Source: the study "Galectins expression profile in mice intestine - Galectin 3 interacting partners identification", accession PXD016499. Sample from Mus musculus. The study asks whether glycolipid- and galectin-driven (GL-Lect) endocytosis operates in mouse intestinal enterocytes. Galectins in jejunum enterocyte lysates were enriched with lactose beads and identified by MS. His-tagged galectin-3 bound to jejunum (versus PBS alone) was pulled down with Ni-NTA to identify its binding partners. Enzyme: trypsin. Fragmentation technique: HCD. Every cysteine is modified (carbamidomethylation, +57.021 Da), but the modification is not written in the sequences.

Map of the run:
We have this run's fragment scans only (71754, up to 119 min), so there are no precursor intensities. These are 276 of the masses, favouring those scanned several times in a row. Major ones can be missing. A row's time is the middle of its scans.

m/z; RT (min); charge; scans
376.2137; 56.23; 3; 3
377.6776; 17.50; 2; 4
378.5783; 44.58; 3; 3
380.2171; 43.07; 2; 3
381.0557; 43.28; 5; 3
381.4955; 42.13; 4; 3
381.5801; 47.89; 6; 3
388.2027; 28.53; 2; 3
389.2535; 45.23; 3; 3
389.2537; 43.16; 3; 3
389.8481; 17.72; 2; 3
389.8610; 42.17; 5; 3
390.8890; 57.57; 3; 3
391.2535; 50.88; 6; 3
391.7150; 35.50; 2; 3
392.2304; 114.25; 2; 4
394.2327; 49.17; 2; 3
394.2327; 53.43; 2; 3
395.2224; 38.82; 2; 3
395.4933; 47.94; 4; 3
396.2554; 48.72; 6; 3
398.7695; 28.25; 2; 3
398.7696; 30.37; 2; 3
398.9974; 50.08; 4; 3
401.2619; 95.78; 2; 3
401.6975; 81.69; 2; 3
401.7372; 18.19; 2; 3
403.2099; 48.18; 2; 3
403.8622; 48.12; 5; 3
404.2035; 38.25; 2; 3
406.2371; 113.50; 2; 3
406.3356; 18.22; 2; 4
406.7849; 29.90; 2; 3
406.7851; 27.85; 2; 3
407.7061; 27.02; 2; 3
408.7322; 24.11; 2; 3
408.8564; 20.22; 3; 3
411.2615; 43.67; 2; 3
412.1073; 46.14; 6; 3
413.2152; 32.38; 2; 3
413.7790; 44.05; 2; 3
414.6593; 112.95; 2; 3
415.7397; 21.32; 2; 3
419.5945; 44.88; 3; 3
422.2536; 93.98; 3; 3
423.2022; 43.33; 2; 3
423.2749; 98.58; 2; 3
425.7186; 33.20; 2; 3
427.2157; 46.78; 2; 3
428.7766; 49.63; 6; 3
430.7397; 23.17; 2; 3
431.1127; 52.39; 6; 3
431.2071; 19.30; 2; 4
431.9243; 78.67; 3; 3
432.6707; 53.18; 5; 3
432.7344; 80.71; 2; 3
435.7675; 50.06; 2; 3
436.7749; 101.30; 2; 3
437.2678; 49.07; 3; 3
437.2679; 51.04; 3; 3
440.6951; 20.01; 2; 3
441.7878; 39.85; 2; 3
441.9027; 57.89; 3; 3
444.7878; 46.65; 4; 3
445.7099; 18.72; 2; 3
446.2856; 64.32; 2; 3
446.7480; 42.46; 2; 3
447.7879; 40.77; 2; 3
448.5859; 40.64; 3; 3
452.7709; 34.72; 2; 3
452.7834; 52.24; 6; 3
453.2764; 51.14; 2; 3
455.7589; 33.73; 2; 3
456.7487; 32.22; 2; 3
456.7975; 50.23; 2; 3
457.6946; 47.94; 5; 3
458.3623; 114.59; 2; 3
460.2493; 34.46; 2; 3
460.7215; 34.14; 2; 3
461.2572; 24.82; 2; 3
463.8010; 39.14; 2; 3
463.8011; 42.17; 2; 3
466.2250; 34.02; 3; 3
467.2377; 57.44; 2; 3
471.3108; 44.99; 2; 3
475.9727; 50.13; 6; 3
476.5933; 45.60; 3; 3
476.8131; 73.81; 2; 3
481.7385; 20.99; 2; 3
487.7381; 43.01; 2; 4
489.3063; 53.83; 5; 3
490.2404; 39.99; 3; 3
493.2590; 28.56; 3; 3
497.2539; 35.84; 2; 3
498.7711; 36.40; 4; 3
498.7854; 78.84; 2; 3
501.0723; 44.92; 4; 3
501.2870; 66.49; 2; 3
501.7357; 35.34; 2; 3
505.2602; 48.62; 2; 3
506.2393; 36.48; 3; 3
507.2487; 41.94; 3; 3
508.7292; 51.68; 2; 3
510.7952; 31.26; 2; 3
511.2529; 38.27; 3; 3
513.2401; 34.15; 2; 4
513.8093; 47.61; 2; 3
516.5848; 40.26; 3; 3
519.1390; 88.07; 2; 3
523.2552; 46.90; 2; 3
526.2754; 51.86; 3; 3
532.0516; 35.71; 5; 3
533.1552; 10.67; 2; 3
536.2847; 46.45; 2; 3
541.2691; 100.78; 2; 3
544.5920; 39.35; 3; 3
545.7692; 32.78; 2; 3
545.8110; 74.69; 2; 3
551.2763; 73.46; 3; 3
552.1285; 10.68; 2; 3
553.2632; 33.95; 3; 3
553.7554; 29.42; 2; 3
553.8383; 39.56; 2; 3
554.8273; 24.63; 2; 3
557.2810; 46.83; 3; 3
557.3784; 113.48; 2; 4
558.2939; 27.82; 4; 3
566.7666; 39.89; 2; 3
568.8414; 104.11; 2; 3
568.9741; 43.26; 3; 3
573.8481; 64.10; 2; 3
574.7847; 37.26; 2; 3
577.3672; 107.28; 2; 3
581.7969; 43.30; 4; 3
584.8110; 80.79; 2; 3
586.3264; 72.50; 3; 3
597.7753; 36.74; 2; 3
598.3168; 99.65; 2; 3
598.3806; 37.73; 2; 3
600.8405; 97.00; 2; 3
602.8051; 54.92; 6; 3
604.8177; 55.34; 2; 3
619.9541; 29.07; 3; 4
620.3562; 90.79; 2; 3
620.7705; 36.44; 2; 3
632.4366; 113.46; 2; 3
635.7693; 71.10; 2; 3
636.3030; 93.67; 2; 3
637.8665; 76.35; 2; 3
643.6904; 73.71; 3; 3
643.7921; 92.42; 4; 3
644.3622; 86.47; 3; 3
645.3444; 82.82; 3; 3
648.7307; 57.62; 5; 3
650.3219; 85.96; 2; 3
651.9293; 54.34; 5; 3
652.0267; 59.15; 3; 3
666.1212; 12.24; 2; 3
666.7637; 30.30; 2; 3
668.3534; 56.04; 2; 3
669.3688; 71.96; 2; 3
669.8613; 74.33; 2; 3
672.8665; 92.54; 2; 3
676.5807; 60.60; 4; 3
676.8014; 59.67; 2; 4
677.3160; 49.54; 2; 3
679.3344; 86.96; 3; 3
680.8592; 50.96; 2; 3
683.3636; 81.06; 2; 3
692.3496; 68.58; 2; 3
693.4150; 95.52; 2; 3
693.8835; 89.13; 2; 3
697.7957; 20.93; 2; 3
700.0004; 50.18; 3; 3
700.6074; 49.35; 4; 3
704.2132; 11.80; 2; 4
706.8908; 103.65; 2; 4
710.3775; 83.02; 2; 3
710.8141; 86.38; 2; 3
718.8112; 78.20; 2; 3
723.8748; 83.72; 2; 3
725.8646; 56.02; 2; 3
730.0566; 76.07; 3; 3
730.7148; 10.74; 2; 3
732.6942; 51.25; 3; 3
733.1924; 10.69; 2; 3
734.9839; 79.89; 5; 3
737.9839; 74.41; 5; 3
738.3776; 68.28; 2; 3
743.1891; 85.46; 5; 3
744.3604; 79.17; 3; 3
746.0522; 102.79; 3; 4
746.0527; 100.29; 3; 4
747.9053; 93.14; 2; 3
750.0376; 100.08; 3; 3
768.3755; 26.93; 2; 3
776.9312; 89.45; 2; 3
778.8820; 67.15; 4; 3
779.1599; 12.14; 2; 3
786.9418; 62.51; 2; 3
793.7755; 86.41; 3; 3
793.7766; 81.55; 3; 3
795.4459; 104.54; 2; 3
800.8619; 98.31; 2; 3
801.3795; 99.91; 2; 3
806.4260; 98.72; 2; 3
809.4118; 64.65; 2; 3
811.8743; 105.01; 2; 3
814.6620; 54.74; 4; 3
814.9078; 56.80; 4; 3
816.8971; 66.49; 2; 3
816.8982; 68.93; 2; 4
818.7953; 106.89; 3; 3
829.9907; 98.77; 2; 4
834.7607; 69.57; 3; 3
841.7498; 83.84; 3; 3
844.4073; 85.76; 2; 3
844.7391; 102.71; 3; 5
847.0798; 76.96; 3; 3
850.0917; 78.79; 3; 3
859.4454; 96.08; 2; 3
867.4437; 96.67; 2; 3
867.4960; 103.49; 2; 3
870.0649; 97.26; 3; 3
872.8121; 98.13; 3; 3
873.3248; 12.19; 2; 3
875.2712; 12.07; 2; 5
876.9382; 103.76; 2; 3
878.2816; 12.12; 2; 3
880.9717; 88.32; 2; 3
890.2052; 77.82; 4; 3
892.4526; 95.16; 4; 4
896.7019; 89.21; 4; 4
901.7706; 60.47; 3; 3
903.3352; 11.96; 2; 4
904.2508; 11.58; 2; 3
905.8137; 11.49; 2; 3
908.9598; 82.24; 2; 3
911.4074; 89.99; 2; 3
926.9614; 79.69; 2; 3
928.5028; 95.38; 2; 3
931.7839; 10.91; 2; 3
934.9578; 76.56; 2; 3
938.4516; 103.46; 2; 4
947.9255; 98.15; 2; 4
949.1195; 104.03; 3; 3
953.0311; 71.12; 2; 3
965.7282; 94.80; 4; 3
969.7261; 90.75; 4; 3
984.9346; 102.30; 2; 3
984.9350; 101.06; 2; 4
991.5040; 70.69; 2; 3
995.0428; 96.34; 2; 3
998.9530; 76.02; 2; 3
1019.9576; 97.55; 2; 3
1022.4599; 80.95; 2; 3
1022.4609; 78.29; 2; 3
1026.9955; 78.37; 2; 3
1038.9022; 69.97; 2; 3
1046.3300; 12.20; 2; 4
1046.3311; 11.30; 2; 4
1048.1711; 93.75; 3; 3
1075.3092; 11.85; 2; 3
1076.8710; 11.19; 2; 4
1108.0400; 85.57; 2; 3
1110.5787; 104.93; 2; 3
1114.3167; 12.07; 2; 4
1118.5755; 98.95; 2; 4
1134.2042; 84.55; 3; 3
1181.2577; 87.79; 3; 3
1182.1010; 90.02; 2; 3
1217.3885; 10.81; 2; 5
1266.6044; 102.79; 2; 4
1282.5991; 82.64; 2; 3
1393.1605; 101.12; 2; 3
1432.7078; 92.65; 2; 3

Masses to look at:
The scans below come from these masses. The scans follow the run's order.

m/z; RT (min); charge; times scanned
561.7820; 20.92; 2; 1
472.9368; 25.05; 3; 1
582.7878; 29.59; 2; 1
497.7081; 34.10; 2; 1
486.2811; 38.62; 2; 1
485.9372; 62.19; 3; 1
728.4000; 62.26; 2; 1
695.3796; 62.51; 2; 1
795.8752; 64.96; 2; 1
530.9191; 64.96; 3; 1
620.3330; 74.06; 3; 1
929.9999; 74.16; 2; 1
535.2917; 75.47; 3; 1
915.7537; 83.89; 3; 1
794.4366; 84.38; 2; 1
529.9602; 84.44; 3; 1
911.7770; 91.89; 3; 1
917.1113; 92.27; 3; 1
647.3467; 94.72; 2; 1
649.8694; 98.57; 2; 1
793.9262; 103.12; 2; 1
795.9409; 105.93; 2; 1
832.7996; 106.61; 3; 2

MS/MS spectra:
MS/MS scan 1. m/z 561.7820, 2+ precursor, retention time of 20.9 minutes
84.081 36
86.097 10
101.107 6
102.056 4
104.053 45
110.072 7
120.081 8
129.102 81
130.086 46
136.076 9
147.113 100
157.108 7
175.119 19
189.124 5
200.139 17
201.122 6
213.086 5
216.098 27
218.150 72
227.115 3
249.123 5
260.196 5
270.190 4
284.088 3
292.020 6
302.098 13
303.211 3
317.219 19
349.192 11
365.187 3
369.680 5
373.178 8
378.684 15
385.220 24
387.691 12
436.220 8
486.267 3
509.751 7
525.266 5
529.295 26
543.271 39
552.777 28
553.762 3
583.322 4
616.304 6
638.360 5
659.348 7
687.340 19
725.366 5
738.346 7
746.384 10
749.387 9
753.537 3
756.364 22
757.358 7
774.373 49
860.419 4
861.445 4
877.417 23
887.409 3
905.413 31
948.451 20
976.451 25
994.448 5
Match: RLDSGSASMAK
Conf.: almost certain, 99%
Other possibilities: none close
Assignments:
84.081	imm(K-NH3)
86.097	imm(L/I)
101.107	imm(K)
104.053	imm(M)
129.102	y(1)-H2O+
130.086	y(1)-NH3+
147.113	y(1)+
200.139	y(2)-H2O+
201.122	y(2)-NH3+
216.098	internal GSA
218.150	y(2)+
270.190	b(2)+
349.192	y(3)+
369.680	y(8)++
378.684	b(8)-H2O++
385.220	b(3)+
387.691	b(8)++
436.220	y(4)+
552.777	precursor-H2O++
616.304	b(6)+
659.348	a(7)+
687.340	b(7)+
738.346	y(8)+
746.384	a(8)+
756.364	b(8)-H2O+
774.373	b(8)+
877.417	a(9)+
887.409	b(9)-H2O+
905.413	b(9)+
948.451	y(10)-H2O+
976.451	b(10)+

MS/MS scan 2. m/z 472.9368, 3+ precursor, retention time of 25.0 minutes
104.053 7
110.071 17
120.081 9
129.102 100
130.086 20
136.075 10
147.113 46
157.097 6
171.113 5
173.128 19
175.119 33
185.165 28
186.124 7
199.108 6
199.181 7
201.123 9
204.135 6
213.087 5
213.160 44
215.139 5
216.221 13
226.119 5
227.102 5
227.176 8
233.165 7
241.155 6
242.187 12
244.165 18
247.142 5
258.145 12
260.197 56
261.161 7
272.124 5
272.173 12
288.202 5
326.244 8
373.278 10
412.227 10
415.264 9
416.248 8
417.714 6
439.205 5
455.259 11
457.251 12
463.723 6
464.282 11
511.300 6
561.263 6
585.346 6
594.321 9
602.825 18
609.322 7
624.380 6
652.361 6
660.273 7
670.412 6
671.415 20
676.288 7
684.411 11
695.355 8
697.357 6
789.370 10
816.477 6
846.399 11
Match: IVSGIIHHTQSPK
Conf.: almost certain, 99%
Other possibilities: none close
Assignments:
110.071	imm(H)
129.102	y(1)-H2O+
130.086	y(1)-NH3+
147.113	y(1)+
157.097	y(3)-H2O++
185.165	a(2)+
213.160	b(2)+
244.165	y(2)+
258.145	internal SGI
417.714	y(7)++
602.825	y(11)++
652.361	y(12)++
697.357	y(6)+

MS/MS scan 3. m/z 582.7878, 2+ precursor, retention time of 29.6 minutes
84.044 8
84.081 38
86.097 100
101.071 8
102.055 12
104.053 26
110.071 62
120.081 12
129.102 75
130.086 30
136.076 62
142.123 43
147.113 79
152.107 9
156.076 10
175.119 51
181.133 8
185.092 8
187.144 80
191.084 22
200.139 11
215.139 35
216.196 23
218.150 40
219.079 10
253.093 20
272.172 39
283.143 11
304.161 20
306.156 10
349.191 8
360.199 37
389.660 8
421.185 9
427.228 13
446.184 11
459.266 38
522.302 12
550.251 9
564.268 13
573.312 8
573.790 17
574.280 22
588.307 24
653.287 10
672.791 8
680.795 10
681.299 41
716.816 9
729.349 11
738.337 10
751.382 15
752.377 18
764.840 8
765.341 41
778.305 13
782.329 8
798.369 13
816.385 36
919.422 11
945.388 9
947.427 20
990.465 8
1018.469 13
Relative to scan 1, this peptide measures about 42.01 Da heavier. The peaks in common include scan 1's y(1)+, y(2)+, y(3)+ and y(8)+. Shifted by that mass: scan 1's b(3)+ to 427.228, b(7)+ to 729.349, b(8)+ to 816.385, b(9)+ to 947.427, b(10)+ to 1018.469.
Match: [Acetyl]-RLDSGSASMAK
Conf.: more likely than not, 70%
Other possibilities: none close
Assignments:
84.081	imm(K-NH3)
86.097	imm(L/I)
104.053	imm(M)
129.102	y(1)-H2O+
130.086	y(1)-NH3+
147.113	y(1)+
200.139	y(2)-H2O+
218.150	y(2)+
349.191	y(3)+
427.228	b(3)+
573.790	precursor-H2O++
574.280	precursor-NH3++
729.349	b(7)+
738.337	y(8)+
798.369	b(8)-H2O+
816.385	b(8)+
947.427	b(9)+
990.465	a(10)+
1018.469	b(10)+

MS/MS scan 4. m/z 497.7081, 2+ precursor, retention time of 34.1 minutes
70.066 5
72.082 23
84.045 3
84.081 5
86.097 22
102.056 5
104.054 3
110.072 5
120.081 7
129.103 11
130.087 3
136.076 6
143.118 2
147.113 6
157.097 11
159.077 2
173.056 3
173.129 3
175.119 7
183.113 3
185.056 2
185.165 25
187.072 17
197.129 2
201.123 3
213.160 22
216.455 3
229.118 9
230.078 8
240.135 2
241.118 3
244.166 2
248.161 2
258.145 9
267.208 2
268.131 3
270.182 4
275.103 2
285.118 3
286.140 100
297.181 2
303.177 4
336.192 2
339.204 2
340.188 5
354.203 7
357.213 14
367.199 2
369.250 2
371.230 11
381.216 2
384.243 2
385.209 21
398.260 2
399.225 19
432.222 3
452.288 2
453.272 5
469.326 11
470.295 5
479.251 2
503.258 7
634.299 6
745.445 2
Match: N[Deamidated]GGMMAEGAR
Conf.: highly likely, 90%
Other possibilities: none close
Assignments:
84.045	imm(E-H2O)
102.056	imm(E)
104.054	imm(M)
173.056	b(2)+
175.119	y(1)+
230.078	b(3)+
303.177	y(3)+
432.222	y(4)+
503.258	y(5)+
634.299	y(6)+

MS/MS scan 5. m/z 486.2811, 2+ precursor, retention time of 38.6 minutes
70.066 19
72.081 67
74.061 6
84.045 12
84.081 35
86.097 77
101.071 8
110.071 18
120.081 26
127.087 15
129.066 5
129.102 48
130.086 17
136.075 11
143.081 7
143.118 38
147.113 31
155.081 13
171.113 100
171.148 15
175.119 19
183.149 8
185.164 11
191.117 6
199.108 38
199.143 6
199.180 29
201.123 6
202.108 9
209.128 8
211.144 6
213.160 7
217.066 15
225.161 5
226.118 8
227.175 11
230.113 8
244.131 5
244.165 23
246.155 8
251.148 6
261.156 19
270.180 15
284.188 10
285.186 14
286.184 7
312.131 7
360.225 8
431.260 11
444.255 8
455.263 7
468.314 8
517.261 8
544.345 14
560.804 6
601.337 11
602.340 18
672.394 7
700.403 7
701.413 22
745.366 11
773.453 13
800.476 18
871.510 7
Match: [Delta:H(2)C(2)]-TATQLAVNK
Conf.: more likely than not, 70%
Other possibilities: none close
Assignments:
72.081	imm(V)
74.061	imm(T)
84.045	imm(Q-NH3)
84.081	imm(K-NH3)
86.097	imm(L/I)
101.071	imm(Q)
129.102	y(1)-H2O+
130.086	y(1)-NH3+
147.113	y(1)+
171.113	a(2)+
199.108	b(2)+
244.131	y(2)-NH3+
261.156	y(2)+
360.225	y(3)+
431.260	y(4)+
544.345	y(5)+
773.453	y(7)+

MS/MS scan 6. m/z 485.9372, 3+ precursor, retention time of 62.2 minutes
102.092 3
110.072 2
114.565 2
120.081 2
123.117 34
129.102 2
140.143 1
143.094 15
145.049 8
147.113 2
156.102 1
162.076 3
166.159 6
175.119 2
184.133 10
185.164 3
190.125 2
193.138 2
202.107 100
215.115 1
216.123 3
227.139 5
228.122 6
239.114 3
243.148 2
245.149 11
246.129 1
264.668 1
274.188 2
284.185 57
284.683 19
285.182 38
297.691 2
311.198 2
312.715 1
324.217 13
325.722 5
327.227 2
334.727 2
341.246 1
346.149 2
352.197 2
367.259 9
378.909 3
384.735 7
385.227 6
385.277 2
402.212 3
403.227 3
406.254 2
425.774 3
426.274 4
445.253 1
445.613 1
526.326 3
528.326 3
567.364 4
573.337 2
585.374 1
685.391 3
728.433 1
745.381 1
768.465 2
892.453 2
Match: LVTHLFGDGLEVR
Conf.: highly likely, 90%
Other possibilities: none close
Assignments:
110.072	imm(H)
120.081	imm(F)
175.119	y(1)+
185.164	a(2)+
274.188	y(2)+
403.227	y(3)+
573.337	y(5)+
745.381	y(7)+
892.453	y(8)+

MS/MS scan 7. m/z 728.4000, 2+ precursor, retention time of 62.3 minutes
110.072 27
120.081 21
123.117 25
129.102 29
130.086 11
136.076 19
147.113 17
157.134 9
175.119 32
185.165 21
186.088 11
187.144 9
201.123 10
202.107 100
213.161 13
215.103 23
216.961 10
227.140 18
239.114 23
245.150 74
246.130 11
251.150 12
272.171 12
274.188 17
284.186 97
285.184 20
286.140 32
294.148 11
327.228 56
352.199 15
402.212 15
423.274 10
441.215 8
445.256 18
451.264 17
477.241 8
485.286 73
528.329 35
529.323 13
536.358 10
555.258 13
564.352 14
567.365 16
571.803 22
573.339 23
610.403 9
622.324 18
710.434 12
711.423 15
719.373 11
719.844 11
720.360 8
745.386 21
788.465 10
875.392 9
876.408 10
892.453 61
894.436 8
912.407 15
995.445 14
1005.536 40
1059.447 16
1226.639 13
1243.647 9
The same neutral mass as scan 6, at another charge and at about the same time. Shared peaks include that scan's y(1)+, y(2)+, y(5)+, y(7)+ and y(8)+.
Match: LVTHLFGDGLEVR
Conf.: almost certain, 99%
Other possibilities: none close
Assignments:
110.072	imm(H)
120.081	imm(F)
175.119	y(1)+
185.165	a(2)+
213.161	b(2)+
274.188	y(2)+
352.199	internal THL
423.274	a(4)+
451.264	b(4)+
536.358	a(5)+
564.352	b(5)+
571.803	y(10)++
573.339	y(5)+
622.324	y(11)++
711.423	b(6)+
745.386	y(7)+
892.453	y(8)+
1005.536	y(9)+
1243.647	y(11)+
Probable second peptide in the scan: VDALM[Oxidation]DEINFM[Oxidation]K [z=2] - y(1)+ 147.113, b(2)+ 215.103, b(3)+ 286.140, y(2)+ 294.148, y(3)+ 441.215, y(4)+ 555.258, y(8)+ 1059.447

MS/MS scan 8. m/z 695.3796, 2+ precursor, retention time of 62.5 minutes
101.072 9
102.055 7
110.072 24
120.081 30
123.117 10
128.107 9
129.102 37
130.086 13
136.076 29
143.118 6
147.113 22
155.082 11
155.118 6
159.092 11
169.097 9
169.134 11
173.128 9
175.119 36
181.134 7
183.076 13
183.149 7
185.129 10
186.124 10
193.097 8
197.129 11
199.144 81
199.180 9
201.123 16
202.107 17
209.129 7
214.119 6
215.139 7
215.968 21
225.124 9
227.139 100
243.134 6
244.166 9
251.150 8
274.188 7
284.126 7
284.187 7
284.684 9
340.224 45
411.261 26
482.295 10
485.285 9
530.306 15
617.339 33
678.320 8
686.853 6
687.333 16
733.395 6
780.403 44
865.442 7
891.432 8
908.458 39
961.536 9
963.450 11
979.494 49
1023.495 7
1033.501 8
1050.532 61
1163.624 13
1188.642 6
Match: [Acetyl]-ALIAAQYSGAQVR
Conf.: highly likely, 85%
Other possibilities: none close
Assignments:
101.072	imm(Q)
136.076	imm(Y)
175.119	y(1)+
185.129	internal IA
199.144	a(2)+
209.129	b(2)-H2O+
227.139	b(2)+
274.188	y(2)+
340.224	b(3)+
411.261	b(4)+
482.295	b(5)+
530.306	y(5)+
617.339	y(6)+
780.403	y(7)+
891.432	y(8)-NH3+
908.458	y(8)+
979.494	y(9)+
1033.501	y(10)-NH3+
1050.532	y(10)+
1163.624	y(11)+

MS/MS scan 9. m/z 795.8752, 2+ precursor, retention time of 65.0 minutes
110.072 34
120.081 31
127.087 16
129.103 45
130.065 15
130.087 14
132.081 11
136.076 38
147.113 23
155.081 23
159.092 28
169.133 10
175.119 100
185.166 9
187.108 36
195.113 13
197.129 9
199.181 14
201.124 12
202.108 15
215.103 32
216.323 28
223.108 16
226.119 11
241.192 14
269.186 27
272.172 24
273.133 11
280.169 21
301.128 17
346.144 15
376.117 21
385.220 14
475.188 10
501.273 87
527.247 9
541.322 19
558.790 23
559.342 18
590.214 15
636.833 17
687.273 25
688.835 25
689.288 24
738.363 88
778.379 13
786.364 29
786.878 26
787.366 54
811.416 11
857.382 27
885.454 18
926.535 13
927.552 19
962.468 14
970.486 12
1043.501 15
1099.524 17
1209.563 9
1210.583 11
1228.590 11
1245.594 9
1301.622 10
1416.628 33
Match: DVMEDVVEDRLDR
Conf.: almost certain, 99%
Other possibilities: none close
Assignments:
175.119	y(1)+
187.108	a(2)+
215.103	b(2)+
346.144	b(3)+
376.117	internal MED
385.220	y(3)-H2O+
475.188	b(4)+
501.273	y(8)++
541.322	y(4)-H2O+
558.790	y(9)++
559.342	y(4)+
590.214	b(5)+
688.835	y(11)++
689.288	b(6)+
738.363	y(12)++
786.364	y(6)-NH3+
786.878	precursor-H2O++
787.366	precursor-NH3++
885.454	y(7)-NH3+
1099.524	y(9)-NH3+
1228.590	y(10)-NH3+
1245.594	y(10)+
1301.622	b(11)+
1416.628	b(12)+

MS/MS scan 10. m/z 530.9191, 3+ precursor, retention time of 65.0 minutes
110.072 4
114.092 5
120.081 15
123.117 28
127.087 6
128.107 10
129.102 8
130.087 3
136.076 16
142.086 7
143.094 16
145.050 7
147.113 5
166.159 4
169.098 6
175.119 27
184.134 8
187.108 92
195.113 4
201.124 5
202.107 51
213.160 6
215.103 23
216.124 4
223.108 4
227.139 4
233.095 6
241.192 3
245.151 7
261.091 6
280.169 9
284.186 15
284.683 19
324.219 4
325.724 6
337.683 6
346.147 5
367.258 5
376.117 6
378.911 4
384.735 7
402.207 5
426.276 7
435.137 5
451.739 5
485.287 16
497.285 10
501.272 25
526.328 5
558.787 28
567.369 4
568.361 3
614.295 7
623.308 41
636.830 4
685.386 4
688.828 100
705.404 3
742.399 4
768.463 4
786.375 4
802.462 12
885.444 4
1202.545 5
Same neutral mass as scan 9, at another charge and at about the same time. The peaks in common include that scan's b(2)+, b(3)+, y(1)+, y(8)++, y(9)++ and y(11)++.
Match: DVMEDVVEDRLDR
Conf.: almost certain, 99%
Other possibilities: none close
Assignments:
175.119	y(1)+
187.108	a(2)+
215.103	b(2)+
233.095	internal ME-CO
261.091	internal ME
280.169	y(4)++
337.683	y(5)++
346.147	b(3)+
376.117	internal MED
402.207	y(6)++
451.739	y(7)++
501.272	y(8)++
558.787	y(9)++
623.308	y(10)++
688.828	y(11)++
786.375	y(6)-NH3+
885.444	y(7)-NH3+

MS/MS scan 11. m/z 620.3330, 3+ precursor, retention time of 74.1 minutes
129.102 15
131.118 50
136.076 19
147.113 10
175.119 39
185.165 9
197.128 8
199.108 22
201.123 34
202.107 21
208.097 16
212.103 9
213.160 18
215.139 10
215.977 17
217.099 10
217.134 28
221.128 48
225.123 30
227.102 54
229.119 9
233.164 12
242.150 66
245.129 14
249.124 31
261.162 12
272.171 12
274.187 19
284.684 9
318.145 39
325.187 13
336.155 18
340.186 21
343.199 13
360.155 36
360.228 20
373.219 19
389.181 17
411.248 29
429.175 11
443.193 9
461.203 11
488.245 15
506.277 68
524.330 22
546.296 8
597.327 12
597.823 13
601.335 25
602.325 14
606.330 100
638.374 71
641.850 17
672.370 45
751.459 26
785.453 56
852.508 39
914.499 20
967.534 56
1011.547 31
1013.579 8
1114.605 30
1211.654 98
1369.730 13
Match: LQTFSAPFDTINLHVR
Conf.: almost certain, 99%
Other possibilities: none close
Assignments:
175.119	y(1)+
197.128	internal TI-H2O
215.139	internal TI
217.134	internal PF-CO
221.128	internal TF-CO
225.123	b(2)-NH3+
242.150	b(2)+
245.129	internal PF
249.124	internal TF
274.187	y(2)+
318.145	internal TFS-H2O
325.187	b(3)-H2O+
336.155	internal TFS
343.199	b(3)+
360.155	internal PFD
411.248	y(3)+
461.203	internal PFDT
524.330	y(4)+
597.327	y(10)-H2O++
597.823	y(10)-NH3++
606.330	y(10)++
638.374	y(5)+
641.850	y(11)++
751.459	y(6)+
852.508	y(7)+
967.534	y(8)+
1114.605	y(9)+
1211.654	y(10)+
1369.730	y(12)+

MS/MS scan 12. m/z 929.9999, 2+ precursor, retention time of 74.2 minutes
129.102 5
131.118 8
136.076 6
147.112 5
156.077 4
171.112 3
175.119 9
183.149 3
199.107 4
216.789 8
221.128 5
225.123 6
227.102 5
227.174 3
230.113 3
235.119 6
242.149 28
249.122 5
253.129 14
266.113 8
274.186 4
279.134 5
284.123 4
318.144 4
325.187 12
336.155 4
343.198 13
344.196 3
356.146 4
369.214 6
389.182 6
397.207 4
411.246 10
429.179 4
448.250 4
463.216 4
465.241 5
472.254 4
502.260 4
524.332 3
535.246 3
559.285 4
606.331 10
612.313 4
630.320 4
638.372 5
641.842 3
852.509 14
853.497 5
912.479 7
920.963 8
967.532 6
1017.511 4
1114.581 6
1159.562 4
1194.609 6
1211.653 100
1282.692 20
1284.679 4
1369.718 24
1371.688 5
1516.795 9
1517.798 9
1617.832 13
Same neutral mass as scan 11, at another charge and at about the same time. Shared peaks include that scan's y(4)+, y(5)+, y(7)+, y(8)+, y(10)+, y(10)++, y(11)++ and y(12)+.
Match: LQTFSAPFDTINLHVR
Conf.: highly likely, 90%
Other possibilities: none close
Assignments:
175.119	y(1)+
221.128	internal TF-CO
225.123	b(2)-NH3+
230.113	internal QT
242.149	b(2)+
249.122	internal TF
274.186	y(2)+
318.144	internal TFS-H2O
325.187	b(3)-H2O+
336.155	internal TFS
343.198	b(3)+
411.246	y(3)+
472.254	b(4)-H2O+
524.332	y(4)+
559.285	b(5)-H2O+
606.331	y(10)++
630.320	b(6)-H2O+
638.372	y(5)+
641.842	y(11)++
852.509	y(7)+
967.532	y(8)+
1194.609	y(10)-NH3+
1211.653	y(10)+
1282.692	y(11)+
1369.718	y(12)+
1516.795	y(13)+
1517.798	y(13)+ iso1
1617.832	y(14)+

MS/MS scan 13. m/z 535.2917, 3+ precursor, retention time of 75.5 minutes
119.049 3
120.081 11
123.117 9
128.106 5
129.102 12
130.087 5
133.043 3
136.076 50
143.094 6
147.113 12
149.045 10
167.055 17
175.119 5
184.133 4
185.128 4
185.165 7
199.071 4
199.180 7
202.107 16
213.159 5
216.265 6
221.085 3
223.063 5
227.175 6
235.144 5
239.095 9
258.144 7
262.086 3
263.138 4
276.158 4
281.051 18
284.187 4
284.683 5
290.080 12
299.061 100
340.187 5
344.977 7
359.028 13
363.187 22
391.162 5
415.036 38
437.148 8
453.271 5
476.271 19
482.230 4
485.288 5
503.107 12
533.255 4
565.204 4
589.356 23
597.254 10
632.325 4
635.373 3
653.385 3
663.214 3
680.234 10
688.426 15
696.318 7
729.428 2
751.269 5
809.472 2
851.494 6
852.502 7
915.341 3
Match: IPELLSVGVVDSM[Oxidation]TK
Conf.: highly likely, 90%
Other possibilities: none close
Assignments:
129.102	y(1)-H2O+
130.087	y(1)-NH3+
147.113	y(1)+
340.187	b(3)+
453.271	b(4)+
482.230	y(4)+
533.255	y(5)-CH4SO+
597.254	y(5)+
632.325	y(6)-CH4SO+
635.373	b(6)-H2O+
653.385	b(6)+
696.318	y(6)+
809.472	b(8)+
Probable second peptide in the scan: CEFQDAYVLLSEK [z=3] - b(2)+ 290.080, y(3)+ 363.187, b(3)+ 437.148, y(4)+ 476.271, b(4)+ 565.204, y(5)+ 589.356, b(5)+ 680.234, y(6)+ 688.426, b(6)+ 751.269

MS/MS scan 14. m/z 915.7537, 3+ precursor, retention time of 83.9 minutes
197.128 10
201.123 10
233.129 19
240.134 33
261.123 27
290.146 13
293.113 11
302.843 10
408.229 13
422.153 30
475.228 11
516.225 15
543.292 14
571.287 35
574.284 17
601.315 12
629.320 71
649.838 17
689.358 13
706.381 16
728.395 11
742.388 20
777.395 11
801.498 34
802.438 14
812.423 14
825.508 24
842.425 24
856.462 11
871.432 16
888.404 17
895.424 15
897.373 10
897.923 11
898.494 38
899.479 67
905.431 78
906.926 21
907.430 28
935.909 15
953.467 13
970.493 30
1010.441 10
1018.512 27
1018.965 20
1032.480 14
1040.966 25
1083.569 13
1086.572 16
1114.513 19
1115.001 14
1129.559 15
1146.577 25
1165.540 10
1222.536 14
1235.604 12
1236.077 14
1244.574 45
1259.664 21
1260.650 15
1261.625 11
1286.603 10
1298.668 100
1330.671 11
Match: EKPYFPIPEDCTFIQNVPLEDR, carrying a calcium ion in place of two protons (+37.947 Da) at an undetermined site
Conf.: about even, 40%
Other possibilities: none close
Assignments:
240.134	b(2)-H2O+
290.146	y(2)+
629.320	y(5)+
728.395	y(6)+
842.425	y(7)+
888.404	b(14)++
935.909	y(15)++
953.467	y(8)-NH3+
970.493	y(8)+
1040.966	y(17)++
1083.569	y(9)+
1114.513	y(18)++
1244.574	y(20)++

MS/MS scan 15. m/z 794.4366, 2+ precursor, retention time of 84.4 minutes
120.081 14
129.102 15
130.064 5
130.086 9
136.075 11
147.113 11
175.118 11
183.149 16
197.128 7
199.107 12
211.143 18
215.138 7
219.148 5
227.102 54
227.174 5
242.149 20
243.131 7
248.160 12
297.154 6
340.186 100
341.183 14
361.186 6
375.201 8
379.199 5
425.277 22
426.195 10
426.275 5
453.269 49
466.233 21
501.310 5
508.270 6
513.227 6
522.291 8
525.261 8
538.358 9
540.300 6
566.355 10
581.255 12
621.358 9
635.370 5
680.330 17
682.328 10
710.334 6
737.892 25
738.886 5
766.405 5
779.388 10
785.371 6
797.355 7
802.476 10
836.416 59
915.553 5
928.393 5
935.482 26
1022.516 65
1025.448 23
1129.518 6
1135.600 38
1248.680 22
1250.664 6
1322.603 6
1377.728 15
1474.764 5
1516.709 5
Compared with scan 13, this peptide measures about 15.99 Da lighter. Shared peaks include scan 13's b(3)+, b(4)+ and y(1)+. Moved by the same mass: scan 13's y(4)+ to 466.233, y(5)+ to 581.255, y(6)+ to 680.330.
Match: IPELLSVGVVDSMTK
Conf.: almost certain, 99%
Other possibilities: none close
Assignments:
129.102	y(1)-H2O+
130.086	y(1)-NH3+
147.113	y(1)+
183.149	a(2)+
199.107	internal PE-CO
211.143	b(2)+
215.138	internal EL-CO
227.102	internal PE
227.174	internal LL
243.131	internal EL
248.160	y(2)+
340.186	b(3)+
361.186	y(3)-H2O+
379.199	y(3)+
425.277	a(4)+
453.269	b(4)+
466.233	y(4)+
538.358	a(5)+
540.300	internal PELLS
566.355	b(5)+
581.255	y(5)+
635.370	b(6)-H2O+
680.330	y(6)+
737.892	y(14)++
779.388	y(7)+
836.416	y(8)+
935.482	y(9)+
1022.516	y(10)+
1135.600	y(11)+
1248.680	y(12)+
1377.728	y(13)+
1474.764	y(14)+

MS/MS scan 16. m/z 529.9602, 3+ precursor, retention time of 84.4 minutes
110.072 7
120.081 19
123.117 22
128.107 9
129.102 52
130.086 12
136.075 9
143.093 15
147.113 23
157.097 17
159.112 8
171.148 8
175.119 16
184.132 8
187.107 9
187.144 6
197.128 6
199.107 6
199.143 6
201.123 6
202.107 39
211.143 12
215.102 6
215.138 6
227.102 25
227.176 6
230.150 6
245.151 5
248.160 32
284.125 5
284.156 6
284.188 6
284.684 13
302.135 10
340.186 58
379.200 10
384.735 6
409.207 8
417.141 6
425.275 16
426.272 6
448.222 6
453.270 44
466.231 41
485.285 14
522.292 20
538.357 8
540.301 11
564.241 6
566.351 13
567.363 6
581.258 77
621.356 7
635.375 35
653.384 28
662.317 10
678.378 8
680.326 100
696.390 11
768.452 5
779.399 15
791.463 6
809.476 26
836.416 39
Same neutral mass as scan 15, at another charge and at about the same time. Recurring here: scan 15's y(1)+, y(2)+, y(3)+, y(4)+, y(5)+, y(6)+, y(7)+ and y(8)+.
Match: IPELLSVGVVDSMTK
Conf.: almost certain, 98%
Other possibilities: none close
Assignments:
129.102	y(1)-H2O+
130.086	y(1)-NH3+
147.113	y(1)+
157.097	internal VG
159.112	internal SV-CO
171.148	internal VV-CO
187.107	internal SV
199.107	internal PE-CO
199.143	internal VV
201.123	internal LS
211.143	b(2)+
215.102	internal VD
227.102	internal PE
227.176	internal LL
230.150	y(2)-H2O+
248.160	y(2)+
284.125	internal VDS-H2O
302.135	internal VDS
340.186	b(3)+
379.200	y(3)+
425.275	a(4)+
448.222	y(4)-H2O+
453.270	b(4)+
466.231	y(4)+
538.357	a(5)+
540.301	internal PELLS
566.351	b(5)+
581.258	y(5)+
635.375	b(6)-H2O+
653.384	b(6)+
662.317	y(6)-H2O+
680.326	y(6)+
779.399	y(7)+
791.463	b(8)-H2O+
809.476	b(8)+
836.416	y(8)+

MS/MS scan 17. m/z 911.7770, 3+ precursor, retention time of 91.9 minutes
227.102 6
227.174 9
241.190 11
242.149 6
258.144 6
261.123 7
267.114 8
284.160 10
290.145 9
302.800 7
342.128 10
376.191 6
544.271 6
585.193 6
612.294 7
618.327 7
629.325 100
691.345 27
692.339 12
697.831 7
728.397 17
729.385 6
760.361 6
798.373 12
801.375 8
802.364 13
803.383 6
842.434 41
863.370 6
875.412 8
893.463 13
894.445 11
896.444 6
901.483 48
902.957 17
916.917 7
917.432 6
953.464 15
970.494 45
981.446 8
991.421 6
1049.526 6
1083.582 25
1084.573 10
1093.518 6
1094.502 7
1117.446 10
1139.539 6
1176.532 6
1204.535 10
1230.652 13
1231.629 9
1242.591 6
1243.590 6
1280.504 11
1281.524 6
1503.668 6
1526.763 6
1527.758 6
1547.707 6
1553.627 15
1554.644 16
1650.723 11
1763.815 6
Match: [Delta:H(2)C(2)]-EKPYFPIPEDCTFIQNVPLEDR
Conf.: more likely than not, 65%
Other possibilities: none close
Assignments:
227.102	internal PE
242.149	internal IQ
261.123	internal PY
284.160	b(2)+
290.145	y(2)+
342.128	internal PED
544.271	b(4)+
612.294	y(5)-NH3+
618.327	internal PYFPI
629.325	y(5)+
691.345	b(5)+
728.397	y(6)+
842.434	y(7)+
901.483	b(7)+
916.917	y(15)++
953.464	y(8)-NH3+
970.494	y(8)+
1083.582	y(9)+
1230.652	y(10)+
1242.591	b(10)+
1243.590	b(10)+ iso1
1503.668	b(12)+
1650.723	b(13)+
1763.815	b(14)+

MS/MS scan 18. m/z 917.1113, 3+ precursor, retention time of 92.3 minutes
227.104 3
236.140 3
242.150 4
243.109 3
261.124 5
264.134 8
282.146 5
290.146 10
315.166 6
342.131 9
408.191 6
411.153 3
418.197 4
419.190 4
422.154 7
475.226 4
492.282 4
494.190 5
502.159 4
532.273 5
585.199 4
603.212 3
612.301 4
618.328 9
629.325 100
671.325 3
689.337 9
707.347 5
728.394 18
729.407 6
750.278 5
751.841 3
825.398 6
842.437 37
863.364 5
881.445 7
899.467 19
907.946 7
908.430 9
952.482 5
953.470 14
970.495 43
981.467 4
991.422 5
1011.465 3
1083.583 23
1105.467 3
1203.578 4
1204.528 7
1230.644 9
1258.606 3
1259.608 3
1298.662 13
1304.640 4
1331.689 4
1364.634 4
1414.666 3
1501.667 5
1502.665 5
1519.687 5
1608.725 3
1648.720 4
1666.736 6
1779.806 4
Match: [Acetyl]-EKPYFPIPEDCTFIQNVPLEDR
Conf.: more likely than not, 75%
Other possibilities: none close
Assignments:
227.104	internal PE
242.150	internal IQ
243.109	internal QN
261.124	internal PY
282.146	b(2)-H2O+
290.146	y(2)+
315.166	y(5)++
342.131	internal PED
408.191	internal PYF
419.190	y(3)+
502.159	internal PEDC
532.273	y(4)+
603.212	internal PEDCT
612.301	y(5)-NH3+
618.328	internal PYFPI
629.325	y(5)+
689.337	b(5)-H2O+
707.347	b(5)+
728.394	y(6)+
750.278	internal PEDCTF
751.841	b(12)-NH3++
825.398	y(7)-NH3+
842.437	y(7)+
899.467	b(7)-H2O+
908.430	y(15)-NH3++
952.482	y(8)-H2O+
953.470	y(8)-NH3+
970.495	y(8)+
1011.465	b(16)++
1083.583	y(9)+
1230.644	y(10)+
1258.606	b(10)+
1259.608	b(10)+ iso1
1331.689	y(11)+
1501.667	b(12)-H2O+
1502.665	b(12)-NH3+
1519.687	b(12)+
1648.720	b(13)-H2O+
1666.736	b(13)+
1779.806	b(14)+

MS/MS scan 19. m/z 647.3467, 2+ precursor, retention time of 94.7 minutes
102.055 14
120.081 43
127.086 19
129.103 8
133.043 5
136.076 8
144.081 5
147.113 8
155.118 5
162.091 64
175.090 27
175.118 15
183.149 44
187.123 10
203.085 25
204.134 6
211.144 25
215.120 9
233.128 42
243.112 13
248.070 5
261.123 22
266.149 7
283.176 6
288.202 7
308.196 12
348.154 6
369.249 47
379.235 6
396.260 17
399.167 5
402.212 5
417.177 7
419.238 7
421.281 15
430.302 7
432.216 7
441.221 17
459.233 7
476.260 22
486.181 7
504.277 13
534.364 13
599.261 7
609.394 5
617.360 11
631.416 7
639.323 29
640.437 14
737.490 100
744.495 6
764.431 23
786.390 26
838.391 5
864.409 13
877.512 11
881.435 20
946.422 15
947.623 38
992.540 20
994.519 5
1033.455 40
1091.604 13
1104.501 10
Match: AMVDLFLSELR
Conf.: almost certain, 99%
Other possibilities: none close
Assignments:
102.055	imm(E)
120.081	imm(F)
175.090	a(2)+
175.118	y(1)+
203.085	b(2)+
288.202	y(2)+
399.167	b(4)-H2O+
417.177	b(4)+
504.277	y(4)+
617.360	y(5)+
764.431	y(6)+
877.512	y(7)+
992.540	y(8)+
1091.604	y(9)+

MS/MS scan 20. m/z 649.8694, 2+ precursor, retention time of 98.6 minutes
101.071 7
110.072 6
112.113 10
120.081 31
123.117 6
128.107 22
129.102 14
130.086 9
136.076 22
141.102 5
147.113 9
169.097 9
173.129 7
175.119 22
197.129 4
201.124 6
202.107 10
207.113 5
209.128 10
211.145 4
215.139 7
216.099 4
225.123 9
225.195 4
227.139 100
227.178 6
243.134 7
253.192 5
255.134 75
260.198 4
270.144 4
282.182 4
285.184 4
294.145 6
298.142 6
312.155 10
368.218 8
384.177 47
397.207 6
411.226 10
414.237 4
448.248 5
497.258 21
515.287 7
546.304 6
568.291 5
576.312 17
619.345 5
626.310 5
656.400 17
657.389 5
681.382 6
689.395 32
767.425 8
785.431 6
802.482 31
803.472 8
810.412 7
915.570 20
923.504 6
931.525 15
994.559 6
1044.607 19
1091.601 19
Match: [Delta:H(2)C(2)]-DLELLIQTATR
Conf.: highly likely, 85%
Other possibilities: none close
Assignments:
101.071	imm(Q)
175.119	y(1)+
215.139	internal LE-CO
225.123	internal LE-H2O
227.139	a(2)+
227.178	internal LL
243.134	internal LE
255.134	b(2)+
384.177	b(3)+
414.237	internal IQTA
448.248	y(4)+
497.258	b(4)+
576.312	y(5)+
689.395	y(6)+
802.482	y(7)+
915.570	y(8)+
1044.607	y(9)+

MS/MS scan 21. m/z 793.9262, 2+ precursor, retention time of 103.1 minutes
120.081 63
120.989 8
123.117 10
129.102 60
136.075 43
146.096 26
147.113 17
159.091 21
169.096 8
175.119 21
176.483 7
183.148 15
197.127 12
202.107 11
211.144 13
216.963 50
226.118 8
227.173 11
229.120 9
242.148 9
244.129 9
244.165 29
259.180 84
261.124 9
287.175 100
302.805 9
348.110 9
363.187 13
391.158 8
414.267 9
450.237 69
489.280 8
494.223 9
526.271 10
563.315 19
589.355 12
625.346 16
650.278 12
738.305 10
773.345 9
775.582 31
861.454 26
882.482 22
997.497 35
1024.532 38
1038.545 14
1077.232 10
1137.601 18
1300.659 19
Match: [Delta:H(2)C(2)]-LFYIYTSGTTGLPK
Conf.: highly likely, 85%
Other possibilities: none close
Assignments:
120.081	imm(F)
129.102	y(1)-H2O+
136.075	imm(Y)
147.113	y(1)+
183.148	internal LP-CO
211.144	internal LP
244.165	y(2)+
259.180	a(2)+
287.175	b(2)+
414.267	y(4)+
450.237	b(3)+
563.315	b(4)+
861.454	y(9)+
1024.532	y(10)+
1137.601	y(11)+
1300.659	y(12)+

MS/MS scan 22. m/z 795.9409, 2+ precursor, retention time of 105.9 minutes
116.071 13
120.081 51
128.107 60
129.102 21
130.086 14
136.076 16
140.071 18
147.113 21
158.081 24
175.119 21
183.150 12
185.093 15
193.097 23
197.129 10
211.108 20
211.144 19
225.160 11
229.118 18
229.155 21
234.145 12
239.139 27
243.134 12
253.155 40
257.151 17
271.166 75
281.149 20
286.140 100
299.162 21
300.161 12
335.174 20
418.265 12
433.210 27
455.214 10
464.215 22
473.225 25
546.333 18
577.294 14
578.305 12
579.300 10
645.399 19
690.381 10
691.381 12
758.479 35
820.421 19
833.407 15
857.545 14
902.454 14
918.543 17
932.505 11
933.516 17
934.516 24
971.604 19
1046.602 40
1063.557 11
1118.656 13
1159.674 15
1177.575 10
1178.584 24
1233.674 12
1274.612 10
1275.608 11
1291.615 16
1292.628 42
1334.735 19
Match: [Acetyl]-LTTDFNVIVQALSK
Conf.: highly likely, 85%
Other possibilities: none close
Assignments:
120.081	imm(F)
128.107	a(1)+
129.102	y(1)-H2O+
130.086	y(1)-NH3+
147.113	y(1)+
229.155	a(2)+
234.145	y(2)+
239.139	b(2)-H2O+
257.151	b(2)+
418.265	y(4)+
455.214	b(4)-H2O+
473.225	b(4)+
546.333	y(5)+
645.399	y(6)+
758.479	y(7)+
833.407	b(7)+
857.545	y(8)+
971.604	y(9)+
1118.656	y(10)+
1233.674	y(11)+
1334.735	y(12)+

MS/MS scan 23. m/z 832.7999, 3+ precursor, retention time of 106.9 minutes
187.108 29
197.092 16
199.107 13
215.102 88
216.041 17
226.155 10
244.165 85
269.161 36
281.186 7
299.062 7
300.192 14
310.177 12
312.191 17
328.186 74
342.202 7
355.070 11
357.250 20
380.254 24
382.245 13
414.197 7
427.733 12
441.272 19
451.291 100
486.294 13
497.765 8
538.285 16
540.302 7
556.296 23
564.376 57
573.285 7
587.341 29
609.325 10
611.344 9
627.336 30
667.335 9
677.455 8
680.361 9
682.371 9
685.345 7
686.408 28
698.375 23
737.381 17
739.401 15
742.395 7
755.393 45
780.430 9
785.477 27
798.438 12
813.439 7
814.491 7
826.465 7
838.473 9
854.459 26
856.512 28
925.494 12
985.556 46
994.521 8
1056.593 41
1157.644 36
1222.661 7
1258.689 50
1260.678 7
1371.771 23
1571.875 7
Match: no confident match

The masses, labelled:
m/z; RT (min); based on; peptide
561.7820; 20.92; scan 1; RLDSGSASMAK
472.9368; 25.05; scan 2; IVSGIIHHTQSPK
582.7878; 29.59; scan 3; [Acetyl]-RLDSGSASMAK (uncertain)
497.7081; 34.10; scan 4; N[Deamidated]GGMMAEGAR
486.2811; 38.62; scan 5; [Delta:H(2)C(2)]-TATQLAVNK (uncertain)
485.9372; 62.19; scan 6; LVTHLFGDGLEVR
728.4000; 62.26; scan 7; LVTHLFGDGLEVR
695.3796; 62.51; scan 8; [Acetyl]-ALIAAQYSGAQVR
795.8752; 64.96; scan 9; DVMEDVVEDRLDR
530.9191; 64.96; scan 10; DVMEDVVEDRLDR
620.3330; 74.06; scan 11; LQTFSAPFDTINLHVR
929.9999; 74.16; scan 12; LQTFSAPFDTINLHVR
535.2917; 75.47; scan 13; IPELLSVGVVDSM[Oxidation]TK
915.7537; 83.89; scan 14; EKPYFPIPEDCTFIQNVPLEDR + a calcium ion in place of two protons (+37.947 Da) (site open) (only a guess)
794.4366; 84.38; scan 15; IPELLSVGVVDSMTK
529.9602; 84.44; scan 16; IPELLSVGVVDSMTK
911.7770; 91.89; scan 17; [Delta:H(2)C(2)]-EKPYFPIPEDCTFIQNVPLEDR (uncertain)
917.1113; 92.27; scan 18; [Acetyl]-EKPYFPIPEDCTFIQNVPLEDR (uncertain)
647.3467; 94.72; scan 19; AMVDLFLSELR
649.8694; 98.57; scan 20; [Delta:H(2)C(2)]-DLELLIQTATR
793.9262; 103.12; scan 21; [Delta:H(2)C(2)]-LFYIYTSGTTGLPK
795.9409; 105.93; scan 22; [Acetyl]-LTTDFNVIVQALSK
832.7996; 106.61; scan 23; unknown